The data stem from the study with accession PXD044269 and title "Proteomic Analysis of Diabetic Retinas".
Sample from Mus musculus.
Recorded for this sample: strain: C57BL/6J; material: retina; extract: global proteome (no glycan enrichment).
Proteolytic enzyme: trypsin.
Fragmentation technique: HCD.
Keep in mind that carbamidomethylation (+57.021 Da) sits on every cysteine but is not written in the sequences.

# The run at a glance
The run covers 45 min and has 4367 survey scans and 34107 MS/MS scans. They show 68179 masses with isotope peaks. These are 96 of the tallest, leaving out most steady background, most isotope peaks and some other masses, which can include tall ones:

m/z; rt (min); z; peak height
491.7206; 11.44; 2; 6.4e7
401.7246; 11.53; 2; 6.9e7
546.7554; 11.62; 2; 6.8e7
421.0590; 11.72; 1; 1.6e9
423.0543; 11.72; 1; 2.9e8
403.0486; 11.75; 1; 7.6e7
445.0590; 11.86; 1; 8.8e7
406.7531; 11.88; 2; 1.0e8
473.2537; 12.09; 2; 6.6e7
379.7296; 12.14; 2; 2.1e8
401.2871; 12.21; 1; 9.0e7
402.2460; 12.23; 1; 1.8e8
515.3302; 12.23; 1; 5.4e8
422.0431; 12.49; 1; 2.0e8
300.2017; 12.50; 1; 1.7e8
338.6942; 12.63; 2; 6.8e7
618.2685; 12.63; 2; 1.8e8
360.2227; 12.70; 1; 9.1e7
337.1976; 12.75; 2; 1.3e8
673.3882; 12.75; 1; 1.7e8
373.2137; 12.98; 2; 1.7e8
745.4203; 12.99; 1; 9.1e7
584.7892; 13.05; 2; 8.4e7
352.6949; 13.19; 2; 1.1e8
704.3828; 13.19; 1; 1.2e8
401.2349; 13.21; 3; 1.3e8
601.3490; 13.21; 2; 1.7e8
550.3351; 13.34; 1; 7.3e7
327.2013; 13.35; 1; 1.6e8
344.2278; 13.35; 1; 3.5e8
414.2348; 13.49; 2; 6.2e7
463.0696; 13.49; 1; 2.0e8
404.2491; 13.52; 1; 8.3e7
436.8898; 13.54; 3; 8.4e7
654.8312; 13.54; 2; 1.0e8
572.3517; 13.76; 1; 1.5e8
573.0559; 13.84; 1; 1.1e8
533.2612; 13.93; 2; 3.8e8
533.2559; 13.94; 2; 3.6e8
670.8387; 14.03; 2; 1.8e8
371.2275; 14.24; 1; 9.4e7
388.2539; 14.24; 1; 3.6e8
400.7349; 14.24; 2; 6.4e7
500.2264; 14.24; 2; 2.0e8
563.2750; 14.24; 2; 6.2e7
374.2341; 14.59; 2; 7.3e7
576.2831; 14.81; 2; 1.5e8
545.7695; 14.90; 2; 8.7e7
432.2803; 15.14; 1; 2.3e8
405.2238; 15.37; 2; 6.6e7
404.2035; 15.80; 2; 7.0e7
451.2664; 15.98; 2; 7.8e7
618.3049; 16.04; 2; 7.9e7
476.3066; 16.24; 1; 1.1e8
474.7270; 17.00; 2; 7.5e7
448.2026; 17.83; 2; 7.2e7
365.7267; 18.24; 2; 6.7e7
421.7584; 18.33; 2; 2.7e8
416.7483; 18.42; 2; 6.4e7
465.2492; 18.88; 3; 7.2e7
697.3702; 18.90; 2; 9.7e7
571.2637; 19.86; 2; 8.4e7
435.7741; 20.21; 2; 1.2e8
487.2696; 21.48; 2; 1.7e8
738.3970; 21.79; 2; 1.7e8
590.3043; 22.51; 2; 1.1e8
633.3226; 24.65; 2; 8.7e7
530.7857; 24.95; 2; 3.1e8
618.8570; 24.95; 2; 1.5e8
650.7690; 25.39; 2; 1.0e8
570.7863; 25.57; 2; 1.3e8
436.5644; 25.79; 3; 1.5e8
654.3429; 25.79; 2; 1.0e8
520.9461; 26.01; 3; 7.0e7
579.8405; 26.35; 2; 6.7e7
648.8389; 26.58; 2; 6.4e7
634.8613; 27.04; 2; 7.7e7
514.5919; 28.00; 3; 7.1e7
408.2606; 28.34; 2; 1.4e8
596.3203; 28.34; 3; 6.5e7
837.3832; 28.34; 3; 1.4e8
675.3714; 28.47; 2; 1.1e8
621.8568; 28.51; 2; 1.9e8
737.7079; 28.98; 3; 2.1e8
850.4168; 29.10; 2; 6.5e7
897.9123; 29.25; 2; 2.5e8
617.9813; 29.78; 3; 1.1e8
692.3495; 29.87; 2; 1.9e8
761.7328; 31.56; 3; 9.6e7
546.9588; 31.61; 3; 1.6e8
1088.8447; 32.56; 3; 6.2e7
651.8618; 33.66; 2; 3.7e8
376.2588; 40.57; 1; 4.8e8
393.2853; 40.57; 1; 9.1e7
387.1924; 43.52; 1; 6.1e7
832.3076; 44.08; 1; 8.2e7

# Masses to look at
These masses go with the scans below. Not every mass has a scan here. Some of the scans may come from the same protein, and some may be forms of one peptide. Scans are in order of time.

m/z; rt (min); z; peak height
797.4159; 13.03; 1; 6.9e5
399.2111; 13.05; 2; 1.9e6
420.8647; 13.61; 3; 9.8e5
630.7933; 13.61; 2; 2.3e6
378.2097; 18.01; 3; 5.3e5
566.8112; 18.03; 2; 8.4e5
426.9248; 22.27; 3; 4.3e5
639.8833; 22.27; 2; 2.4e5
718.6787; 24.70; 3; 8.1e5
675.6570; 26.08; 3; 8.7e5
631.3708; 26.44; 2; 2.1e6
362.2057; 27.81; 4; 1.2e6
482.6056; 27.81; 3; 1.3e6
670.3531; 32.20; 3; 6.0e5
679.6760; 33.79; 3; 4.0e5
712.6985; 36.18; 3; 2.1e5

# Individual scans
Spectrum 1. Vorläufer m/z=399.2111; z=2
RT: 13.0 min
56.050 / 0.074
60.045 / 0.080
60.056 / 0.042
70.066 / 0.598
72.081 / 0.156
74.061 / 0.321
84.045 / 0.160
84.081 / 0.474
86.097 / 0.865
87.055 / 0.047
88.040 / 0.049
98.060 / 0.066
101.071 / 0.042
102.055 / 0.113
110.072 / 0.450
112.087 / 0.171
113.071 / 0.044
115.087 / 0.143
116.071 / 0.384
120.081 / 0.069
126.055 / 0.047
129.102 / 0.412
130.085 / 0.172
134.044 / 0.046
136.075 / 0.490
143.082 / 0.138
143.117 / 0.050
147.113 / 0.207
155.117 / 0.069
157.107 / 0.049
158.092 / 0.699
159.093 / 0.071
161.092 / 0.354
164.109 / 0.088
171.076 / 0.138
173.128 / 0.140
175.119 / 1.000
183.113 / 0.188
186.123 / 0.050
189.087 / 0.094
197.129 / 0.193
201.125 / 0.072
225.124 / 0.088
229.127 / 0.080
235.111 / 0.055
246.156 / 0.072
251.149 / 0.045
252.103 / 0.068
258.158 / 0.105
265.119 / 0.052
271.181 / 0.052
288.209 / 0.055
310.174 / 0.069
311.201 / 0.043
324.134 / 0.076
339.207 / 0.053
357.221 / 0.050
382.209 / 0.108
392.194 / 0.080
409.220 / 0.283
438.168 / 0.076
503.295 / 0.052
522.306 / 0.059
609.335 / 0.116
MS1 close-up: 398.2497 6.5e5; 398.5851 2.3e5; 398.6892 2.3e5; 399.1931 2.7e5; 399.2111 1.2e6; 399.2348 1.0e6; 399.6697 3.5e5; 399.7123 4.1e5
Assigned peaks:
175.12  y1 +R
246.16  y2 +A
409.22  y3 +Y
522.31  y4 +I
609.34  y5 +S
189.09  b2 +TS
157.11  y1-18
158.09  y1-17
229.13  y2-17
392.19  y3-17
171.08  b2-18
74.06  a1
161.09  a2
173.13  int. SI-28
183.11  int. SI-18
201.13  int. SI
60.05  immonium S
86.10  immonium L/I
112.09  immonium R-17
136.08  immonium Y
Candidate: TSSIYAR (very strong)
Source protein: Structural maintenance of chromosomes protein 1A (Smc1a, Q9CU62)

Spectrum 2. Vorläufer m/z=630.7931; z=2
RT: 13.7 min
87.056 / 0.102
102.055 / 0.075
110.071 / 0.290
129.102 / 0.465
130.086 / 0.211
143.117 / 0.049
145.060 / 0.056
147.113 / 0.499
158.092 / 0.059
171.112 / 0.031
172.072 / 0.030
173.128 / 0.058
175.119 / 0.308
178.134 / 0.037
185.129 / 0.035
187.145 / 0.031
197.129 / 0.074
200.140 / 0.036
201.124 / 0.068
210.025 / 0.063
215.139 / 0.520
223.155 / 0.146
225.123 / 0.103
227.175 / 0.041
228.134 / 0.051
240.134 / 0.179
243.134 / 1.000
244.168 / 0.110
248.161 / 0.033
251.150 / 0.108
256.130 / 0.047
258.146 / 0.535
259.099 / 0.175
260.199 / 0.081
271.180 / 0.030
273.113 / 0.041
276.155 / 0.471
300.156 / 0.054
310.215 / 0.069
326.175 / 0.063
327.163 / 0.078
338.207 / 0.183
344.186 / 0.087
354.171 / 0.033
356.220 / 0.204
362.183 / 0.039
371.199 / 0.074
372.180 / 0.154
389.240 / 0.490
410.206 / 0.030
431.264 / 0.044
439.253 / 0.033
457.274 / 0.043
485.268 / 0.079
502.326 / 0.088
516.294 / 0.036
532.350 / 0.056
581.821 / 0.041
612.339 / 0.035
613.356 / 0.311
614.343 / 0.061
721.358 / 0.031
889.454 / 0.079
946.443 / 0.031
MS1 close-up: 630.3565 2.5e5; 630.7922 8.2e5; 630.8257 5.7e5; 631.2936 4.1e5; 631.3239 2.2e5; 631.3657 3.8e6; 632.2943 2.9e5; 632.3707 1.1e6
Assigned peaks:
147.11  y1 +K
276.16  y2 +E
389.24  y3 +L
251.15  b2 +HL
129.10  y1-18
130.09  y1-17
258.15  y2-18
362.18  b3-18
223.16  a2
102.06  immonium E
110.07  immonium H
Candidate: HLEEEM(ox)SLEK (strong)
Source protein: Synaptojanin-1 (Synj1, Q8CHC4)

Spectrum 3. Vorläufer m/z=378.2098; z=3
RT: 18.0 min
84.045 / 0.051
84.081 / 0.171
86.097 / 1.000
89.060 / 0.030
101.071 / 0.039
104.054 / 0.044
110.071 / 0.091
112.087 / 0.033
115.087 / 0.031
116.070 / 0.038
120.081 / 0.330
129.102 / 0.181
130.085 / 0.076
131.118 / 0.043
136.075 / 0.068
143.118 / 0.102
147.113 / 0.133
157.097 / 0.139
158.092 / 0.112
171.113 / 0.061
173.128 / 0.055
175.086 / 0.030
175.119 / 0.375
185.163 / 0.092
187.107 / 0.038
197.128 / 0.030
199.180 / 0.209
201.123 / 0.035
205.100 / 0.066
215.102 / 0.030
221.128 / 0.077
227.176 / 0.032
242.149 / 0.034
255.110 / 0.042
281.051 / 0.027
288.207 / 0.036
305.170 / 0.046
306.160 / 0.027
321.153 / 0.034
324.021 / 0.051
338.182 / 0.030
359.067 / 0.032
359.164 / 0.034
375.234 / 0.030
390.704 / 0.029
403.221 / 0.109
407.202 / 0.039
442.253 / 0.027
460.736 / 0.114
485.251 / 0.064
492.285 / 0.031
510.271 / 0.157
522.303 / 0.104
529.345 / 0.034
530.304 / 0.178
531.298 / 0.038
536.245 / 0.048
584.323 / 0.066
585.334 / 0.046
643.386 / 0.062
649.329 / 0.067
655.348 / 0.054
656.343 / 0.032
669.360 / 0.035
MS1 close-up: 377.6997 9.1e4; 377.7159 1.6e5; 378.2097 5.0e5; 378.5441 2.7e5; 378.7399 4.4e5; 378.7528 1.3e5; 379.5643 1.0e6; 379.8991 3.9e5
Assigned peaks:
175.12  y1 +R
306.16  y2 +M
407.20  y3 +T
536.25  y4 +E
649.33  y5 +L
403.22  y6(2+) +R
460.74  y7(2+) +D
510.27  y8(2+) +V
158.09  y1-17
185.16  a2
84.05  immonium E-18
86.10  immonium L/I
104.05  immonium M
112.09  immonium R-17
Candidate: LVDRLETMR (very strong)
Source protein: Rabphilin-3A (Rph3a, P47708)

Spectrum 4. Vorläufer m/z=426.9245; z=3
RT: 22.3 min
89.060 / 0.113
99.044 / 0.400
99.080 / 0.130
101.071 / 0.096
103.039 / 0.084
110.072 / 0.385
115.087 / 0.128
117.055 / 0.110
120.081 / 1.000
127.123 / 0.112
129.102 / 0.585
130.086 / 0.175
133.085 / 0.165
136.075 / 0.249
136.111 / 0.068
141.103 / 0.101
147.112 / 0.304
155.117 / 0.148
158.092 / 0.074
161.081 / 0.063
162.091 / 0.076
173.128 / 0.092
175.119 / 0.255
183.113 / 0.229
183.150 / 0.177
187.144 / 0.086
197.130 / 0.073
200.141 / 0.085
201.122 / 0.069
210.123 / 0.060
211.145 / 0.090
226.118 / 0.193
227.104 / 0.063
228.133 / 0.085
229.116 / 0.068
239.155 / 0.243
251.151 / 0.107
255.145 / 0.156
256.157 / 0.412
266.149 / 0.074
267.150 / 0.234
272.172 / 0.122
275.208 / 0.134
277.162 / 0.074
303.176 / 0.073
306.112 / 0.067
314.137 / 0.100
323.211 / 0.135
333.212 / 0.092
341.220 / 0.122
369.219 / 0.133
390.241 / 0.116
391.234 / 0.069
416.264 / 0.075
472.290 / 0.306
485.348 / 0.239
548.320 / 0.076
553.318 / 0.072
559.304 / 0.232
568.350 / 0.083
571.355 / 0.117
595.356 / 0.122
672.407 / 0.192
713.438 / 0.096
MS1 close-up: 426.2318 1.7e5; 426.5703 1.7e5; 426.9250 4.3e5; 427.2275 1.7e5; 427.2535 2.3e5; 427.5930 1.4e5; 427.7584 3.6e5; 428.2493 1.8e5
Assigned peaks:
147.11  y1 +K
275.21  y2 +K
485.35  y4 +PI
713.44  y6 +PM
228.13  b2 +QV
341.22  b3 +L
129.10  y1-18
130.09  y1-17
210.12  b2-18
323.21  b3-18
548.32  b5-18
101.07  a1
200.14  a2
Candidate: QVLPQPMPIKK (very strong)
Source protein: Rabphilin-3A (Rph3a, P47708)

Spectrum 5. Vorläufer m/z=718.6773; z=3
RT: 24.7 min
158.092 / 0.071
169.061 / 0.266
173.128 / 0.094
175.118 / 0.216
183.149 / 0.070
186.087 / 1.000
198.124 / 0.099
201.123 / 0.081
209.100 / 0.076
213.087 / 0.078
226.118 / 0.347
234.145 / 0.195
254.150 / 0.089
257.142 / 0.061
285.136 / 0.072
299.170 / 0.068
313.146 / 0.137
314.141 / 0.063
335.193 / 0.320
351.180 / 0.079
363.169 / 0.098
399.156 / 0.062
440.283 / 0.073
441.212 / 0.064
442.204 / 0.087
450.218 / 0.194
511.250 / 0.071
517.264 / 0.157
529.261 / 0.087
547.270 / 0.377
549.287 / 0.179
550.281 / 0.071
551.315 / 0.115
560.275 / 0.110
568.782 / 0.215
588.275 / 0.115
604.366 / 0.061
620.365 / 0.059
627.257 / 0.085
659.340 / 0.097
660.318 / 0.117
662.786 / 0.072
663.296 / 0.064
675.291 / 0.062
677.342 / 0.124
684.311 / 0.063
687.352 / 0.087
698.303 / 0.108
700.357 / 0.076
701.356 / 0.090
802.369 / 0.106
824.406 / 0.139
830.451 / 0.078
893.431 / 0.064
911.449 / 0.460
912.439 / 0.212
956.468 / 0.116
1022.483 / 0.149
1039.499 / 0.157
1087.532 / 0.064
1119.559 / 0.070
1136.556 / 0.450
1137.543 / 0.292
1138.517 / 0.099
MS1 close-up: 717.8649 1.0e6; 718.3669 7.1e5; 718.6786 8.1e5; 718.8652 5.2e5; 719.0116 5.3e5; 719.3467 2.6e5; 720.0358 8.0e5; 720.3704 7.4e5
Assigned peaks:
234.15  y2 +SK
335.19  y3 +T
450.22  y4 +D
547.27  y5 +P
830.45  y8 +ALV
627.26  b11(2+)
662.79  b12(2+) +A
698.30  b13(2+) +A
529.26  y5-18
442.20  b4-18
363.17  b7-18(2+)
Candidate: M(ox)PSKPGED(-h2o)FEHAALVPDTSK (very weak); else M(ox)PSKPGE(-h2o)DFEHAALVPDTSK (very weak); else M(ox)PS(-h2o)KPGEDFEHAALVPDTSK (very weak); else M(ox)PSKPGEDFE(-h2o)HAALVPDTSK (very weak)
The doubt is over which residue is modified.
Source protein: Microtubule-associated protein 2 (Map2, P20357), if the peptide is right

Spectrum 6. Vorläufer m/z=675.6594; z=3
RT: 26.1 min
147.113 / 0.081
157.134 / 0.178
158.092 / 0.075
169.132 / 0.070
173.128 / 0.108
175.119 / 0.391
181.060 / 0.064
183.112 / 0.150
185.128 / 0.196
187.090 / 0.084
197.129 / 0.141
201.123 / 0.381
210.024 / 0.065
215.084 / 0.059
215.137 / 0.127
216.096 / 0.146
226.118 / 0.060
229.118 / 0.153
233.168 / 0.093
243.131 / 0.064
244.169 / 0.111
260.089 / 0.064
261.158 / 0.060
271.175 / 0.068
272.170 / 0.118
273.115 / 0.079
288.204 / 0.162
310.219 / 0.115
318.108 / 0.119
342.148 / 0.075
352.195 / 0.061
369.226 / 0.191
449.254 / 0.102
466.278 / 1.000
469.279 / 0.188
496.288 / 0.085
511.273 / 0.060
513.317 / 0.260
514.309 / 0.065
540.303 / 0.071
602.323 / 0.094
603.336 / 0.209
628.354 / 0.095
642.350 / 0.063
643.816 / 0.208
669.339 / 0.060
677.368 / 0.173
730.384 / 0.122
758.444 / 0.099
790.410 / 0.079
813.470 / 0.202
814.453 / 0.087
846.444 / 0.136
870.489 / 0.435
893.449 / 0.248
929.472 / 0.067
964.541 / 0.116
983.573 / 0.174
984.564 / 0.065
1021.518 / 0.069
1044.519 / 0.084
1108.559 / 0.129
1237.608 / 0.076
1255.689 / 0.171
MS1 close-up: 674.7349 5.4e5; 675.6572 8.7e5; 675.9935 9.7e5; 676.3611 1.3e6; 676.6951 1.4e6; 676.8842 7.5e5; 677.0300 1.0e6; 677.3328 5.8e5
Assigned peaks:
175.12  y1 +R
288.20  y2 +L
602.32  y5 +NAE
730.38  y6 +Q
893.45  y7 +Y
511.27  y8(2+) +K
1108.56  y9 +S
1237.61  y10 +E
229.12  b2 +EV
158.09  y1-17
271.18  y2-17
342.15  b3-18
201.12  a2
318.11  int. MAD
Candidate: EVMADLEESKYQNAELR (very strong)
Source protein: AMP deaminase 2 (Ampd2, Q9DBT5)

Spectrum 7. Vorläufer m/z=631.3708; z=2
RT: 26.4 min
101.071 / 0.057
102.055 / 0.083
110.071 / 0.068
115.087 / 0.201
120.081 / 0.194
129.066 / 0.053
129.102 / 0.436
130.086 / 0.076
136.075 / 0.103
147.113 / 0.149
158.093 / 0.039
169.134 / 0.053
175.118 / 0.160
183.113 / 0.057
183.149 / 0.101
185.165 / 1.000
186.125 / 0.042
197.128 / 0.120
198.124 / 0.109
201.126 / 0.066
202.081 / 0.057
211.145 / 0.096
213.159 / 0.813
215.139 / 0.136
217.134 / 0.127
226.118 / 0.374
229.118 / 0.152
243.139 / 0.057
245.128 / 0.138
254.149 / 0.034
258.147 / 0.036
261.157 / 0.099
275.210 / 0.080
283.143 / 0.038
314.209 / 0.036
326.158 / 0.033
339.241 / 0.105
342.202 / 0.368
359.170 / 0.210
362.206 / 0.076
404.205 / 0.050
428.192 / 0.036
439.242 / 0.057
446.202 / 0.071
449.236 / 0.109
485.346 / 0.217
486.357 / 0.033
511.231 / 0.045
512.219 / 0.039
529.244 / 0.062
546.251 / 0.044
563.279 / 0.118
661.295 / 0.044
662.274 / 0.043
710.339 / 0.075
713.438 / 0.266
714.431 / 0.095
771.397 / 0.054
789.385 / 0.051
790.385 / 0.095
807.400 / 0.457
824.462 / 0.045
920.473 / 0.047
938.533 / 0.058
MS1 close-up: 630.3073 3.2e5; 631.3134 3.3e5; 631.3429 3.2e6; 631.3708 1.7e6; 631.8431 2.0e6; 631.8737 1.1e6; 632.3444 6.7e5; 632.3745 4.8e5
Relative to scan 4, this peptide measures about 17.02 Da lighter. The peaks in common include scan 4's y1, y2, y4 and y6.
Assigned peaks:
147.11  y1 +K
275.21  y2 +K
485.35  y4 +PI
713.44  y6 +PM
129.10  y1-18
130.09  y1-17
824.46  y7-17
183.11  a2
101.07  immonium Q
Candidate: (pyro)-QVLPQPMPIKK (strong)
Source protein: Rabphilin-3A (Rph3a, P47708)

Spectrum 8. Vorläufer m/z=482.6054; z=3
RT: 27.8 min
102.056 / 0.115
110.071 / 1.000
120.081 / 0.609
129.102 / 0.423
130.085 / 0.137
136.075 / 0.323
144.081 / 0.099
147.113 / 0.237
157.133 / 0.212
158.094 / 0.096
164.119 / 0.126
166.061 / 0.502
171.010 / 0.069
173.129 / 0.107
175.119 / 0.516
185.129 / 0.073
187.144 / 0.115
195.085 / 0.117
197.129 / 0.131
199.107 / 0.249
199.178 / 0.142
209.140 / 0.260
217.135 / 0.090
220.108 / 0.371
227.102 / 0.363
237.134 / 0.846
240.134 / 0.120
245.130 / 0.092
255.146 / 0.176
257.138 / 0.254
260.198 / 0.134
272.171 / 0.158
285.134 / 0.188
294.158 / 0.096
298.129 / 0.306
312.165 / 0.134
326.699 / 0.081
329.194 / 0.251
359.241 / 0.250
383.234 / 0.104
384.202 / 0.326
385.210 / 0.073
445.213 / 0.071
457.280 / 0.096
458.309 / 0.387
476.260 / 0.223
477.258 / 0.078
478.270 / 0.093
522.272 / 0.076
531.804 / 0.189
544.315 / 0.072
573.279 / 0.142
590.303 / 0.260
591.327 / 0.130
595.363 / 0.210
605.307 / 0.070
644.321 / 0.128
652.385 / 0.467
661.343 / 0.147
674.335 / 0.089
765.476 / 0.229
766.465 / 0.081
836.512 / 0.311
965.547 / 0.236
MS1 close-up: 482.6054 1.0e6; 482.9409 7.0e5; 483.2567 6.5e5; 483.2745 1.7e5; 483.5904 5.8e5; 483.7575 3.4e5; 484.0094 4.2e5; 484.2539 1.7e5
Assigned peaks:
175.12  y1 +R
359.24  y3 +AL
458.31  y4 +V
595.36  y5 +H
652.39  y6 +G
326.70  y6(2+)
765.48  y7 +L
383.23  y7(2+)
836.51  y8 +A
965.55  y9 +E
531.80  y10(2+) +P
237.13  b2 +VH
384.20  b3 +F
158.09  y1-17
209.14  a2
157.13  int. AL-28
185.13  int. AL
195.09  int. GH
199.11  int. PE-28
217.14  int. FP-28
227.10  int. PE
245.13  int. FP
257.14  int. HF-28
285.13  int. HF
294.16  int. GHV
605.31  int. PEALGH
102.06  immonium E
110.07  immonium H
120.08  immonium F
Candidate: VHFPEALGHVALR (very strong)
Source protein: Membrane-associated phosphatidylinositol transfer protein 1 (Pitpnm1, O35954)
Probably mixed in: SKLESELANFGPR (3+, m/z 483.26): y2 272.17, y3 329.19, y4 476.26, y5 590.30, y6 661.34, b6 674.34

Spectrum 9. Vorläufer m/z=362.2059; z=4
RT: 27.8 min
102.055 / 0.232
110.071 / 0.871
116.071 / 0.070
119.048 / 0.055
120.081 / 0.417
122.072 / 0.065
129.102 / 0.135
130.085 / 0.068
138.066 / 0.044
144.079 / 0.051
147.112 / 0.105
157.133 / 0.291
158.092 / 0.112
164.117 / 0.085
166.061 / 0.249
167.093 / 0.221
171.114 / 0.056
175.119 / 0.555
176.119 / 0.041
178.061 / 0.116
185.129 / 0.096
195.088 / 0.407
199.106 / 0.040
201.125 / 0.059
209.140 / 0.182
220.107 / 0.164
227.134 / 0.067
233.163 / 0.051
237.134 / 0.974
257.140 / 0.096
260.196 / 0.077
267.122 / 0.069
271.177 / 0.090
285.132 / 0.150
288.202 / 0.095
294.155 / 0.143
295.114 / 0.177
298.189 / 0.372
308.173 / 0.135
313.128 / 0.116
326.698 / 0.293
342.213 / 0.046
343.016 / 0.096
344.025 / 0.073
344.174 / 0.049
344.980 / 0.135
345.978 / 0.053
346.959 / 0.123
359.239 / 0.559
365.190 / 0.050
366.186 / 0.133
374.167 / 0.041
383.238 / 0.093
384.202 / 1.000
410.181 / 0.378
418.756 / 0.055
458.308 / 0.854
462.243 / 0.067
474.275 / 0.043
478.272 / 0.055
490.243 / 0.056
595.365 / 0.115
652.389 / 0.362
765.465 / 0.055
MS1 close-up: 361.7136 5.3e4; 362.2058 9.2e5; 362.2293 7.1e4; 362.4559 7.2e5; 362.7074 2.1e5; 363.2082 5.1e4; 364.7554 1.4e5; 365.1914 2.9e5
The same neutral mass as scan 8, in a different charge state and at about the same time. Recurring here: scan 8's y1, y3, y4, y5, y6, y6(2+), y7 and y7(2+).
Assigned peaks:
175.12  y1 +R
288.20  y2 +L
359.24  y3 +A
458.31  y4 +V
595.37  y5 +H
298.19  y5(2+)
652.39  y6 +G
326.70  y6(2+)
765.47  y7 +L
383.24  y7(2+)
418.76  y8(2+) +A
237.13  b2 +VH
384.20  b3 +F
158.09  y1-17
271.18  y2-17
342.21  y3-17
474.28  y9-18(2+)
366.19  b3-18
209.14  a2
157.13  int. AL-28
167.09  int. GH-28
171.11  int. LG
185.13  int. AL
195.09  int. GH
257.14  int. HF-28
285.13  int. HF
294.16  int. GHV
308.17  int. LGH
365.19  int. GHVA
374.17  int. FPE
102.06  immonium E
110.07  immonium H
120.08  immonium F
Candidate: VHFPEALGHVALR (very strong)
Source protein: Membrane-associated phosphatidylinositol transfer protein 1 (Pitpnm1, O35954)

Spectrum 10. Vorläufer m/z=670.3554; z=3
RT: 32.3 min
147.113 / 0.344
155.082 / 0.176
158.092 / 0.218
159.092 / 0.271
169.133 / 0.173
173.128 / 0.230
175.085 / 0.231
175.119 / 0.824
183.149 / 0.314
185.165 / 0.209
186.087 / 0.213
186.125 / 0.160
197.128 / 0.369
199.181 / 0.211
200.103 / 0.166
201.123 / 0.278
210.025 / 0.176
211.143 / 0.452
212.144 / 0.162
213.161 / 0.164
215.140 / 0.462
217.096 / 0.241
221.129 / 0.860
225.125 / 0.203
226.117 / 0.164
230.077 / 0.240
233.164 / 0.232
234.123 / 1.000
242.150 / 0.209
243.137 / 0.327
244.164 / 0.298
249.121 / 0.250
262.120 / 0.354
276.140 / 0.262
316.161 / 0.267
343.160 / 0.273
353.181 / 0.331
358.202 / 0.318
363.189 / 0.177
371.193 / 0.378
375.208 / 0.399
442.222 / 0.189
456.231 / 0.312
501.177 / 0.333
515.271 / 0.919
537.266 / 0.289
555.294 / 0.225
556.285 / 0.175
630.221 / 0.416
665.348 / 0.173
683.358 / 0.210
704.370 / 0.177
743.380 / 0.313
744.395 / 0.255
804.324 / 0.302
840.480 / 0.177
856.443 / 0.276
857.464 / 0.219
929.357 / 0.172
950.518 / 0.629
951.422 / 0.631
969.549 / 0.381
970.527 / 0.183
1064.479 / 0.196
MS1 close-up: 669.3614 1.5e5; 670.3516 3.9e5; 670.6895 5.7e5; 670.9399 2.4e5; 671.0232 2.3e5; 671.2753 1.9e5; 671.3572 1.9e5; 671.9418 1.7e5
Assigned peaks:
147.11  y1 +K
244.16  y2 +P
358.20  y3 +N
704.37  y6 +AM(ox)K
262.12  b2 +NF
375.21  b3 +L
234.12  a2
Candidate: NFLVFQGAVESIAM(ox)KNPK (strong)
Source protein: Structural maintenance of chromosomes protein 1A (Smc1a, Q9CU62)

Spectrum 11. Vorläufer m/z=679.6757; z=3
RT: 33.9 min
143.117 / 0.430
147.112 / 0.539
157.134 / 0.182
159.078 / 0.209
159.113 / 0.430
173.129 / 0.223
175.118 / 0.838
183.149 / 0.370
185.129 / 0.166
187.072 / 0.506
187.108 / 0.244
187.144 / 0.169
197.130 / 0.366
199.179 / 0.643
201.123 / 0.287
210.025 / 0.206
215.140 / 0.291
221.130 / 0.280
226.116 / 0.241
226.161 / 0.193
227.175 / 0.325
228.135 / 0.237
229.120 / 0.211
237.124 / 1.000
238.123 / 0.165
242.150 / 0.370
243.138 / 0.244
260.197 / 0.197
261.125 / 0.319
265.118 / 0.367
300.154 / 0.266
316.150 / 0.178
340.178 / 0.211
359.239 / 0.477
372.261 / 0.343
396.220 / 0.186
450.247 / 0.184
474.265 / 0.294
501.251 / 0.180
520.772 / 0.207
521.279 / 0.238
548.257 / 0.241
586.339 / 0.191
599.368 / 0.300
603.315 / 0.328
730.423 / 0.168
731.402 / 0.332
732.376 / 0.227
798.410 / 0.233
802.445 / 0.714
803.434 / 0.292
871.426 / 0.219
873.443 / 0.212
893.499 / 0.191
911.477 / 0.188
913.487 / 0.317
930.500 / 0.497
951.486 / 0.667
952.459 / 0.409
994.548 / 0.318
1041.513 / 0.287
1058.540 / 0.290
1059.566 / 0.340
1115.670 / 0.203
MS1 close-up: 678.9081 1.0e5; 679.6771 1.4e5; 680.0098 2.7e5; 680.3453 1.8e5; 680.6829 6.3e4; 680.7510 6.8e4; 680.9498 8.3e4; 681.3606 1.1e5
Assigned peaks: nothing assigned
Candidate: unidentified

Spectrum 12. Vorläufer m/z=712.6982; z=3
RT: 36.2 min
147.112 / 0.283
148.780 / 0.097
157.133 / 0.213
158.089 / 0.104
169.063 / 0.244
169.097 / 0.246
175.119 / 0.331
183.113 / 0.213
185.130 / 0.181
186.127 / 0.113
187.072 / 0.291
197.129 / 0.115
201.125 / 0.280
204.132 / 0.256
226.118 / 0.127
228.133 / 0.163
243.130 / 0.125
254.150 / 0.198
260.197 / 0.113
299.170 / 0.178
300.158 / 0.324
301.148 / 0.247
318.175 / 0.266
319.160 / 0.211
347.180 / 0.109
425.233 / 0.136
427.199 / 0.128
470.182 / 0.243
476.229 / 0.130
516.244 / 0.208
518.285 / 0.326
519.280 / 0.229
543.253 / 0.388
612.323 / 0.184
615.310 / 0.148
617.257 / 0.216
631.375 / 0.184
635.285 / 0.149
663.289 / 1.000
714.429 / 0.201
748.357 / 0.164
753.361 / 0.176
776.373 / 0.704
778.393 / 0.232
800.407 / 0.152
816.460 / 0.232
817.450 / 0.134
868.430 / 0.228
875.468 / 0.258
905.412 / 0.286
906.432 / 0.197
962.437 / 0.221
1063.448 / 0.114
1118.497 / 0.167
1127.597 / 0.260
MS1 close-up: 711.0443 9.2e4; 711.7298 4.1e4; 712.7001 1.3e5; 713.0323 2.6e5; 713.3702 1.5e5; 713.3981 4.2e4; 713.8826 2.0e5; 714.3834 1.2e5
Assigned peaks:
147.11  y1 +K
204.13  y2 +G
318.18  y3 +N
518.29  y5 +SL
631.38  y6 +L
816.46  y8 +NA
663.29  b5
776.37  b6 +L
905.41  b7 +E
962.44  b8 +G
301.15  y3-17
1118.50  b10-18
299.17  int. ALN
Candidate: M(ox)WVT(-h2o)FLEGSSALNALSLNGK (moderate); else M(ox)WVTFLE(-h2o)GSSALNALSLNGK (very weak)
The doubt is over which residue is modified.
Source protein: Synaptojanin-1 (Synj1, Q8CHC4), if the peptide is right

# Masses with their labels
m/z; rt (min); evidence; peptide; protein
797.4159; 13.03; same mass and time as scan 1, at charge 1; TSSIYAR; Smc1a
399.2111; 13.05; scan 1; TSSIYAR; Smc1a
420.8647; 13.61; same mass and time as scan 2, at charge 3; HLEEEM(ox)SLEK; Synj1
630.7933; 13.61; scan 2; HLEEEM(ox)SLEK; Synj1
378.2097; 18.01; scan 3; LVDRLETMR; Rph3a
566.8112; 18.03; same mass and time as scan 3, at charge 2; LVDRLETMR; Rph3a
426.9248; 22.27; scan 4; QVLPQPMPIKK; Rph3a
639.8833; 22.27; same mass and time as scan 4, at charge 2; QVLPQPMPIKK; Rph3a
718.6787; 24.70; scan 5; M(ox)PSKPGED(-h2o)FEHAALVPDTSK (only a guess); Map2, if the peptide is right
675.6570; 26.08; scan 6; EVMADLEESKYQNAELR; Ampd2
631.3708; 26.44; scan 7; (pyro)-QVLPQPMPIKK; Rph3a
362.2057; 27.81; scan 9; VHFPEALGHVALR; Pitpnm1
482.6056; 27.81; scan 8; VHFPEALGHVALR; Pitpnm1
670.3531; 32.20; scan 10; NFLVFQGAVESIAM(ox)KNPK; Smc1a
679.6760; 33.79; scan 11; no label; -
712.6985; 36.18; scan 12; M(ox)WVT(-h2o)FLEGSSALNALSLNGK (uncertain); Synj1, if the peptide is right

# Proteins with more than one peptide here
- Scans 1 and 10: 2 peptides of Structural maintenance of chromosomes protein 1A (Smc1a, Q9CU62). These scans cover residues 132-149 and 969-975 of its 1233 residues.
- Scans 3, 4 and 7: 2 peptides of Rabphilin-3A (Rph3a, P47708). These scans cover residues 75-83 and 161-171 of its 681 residues.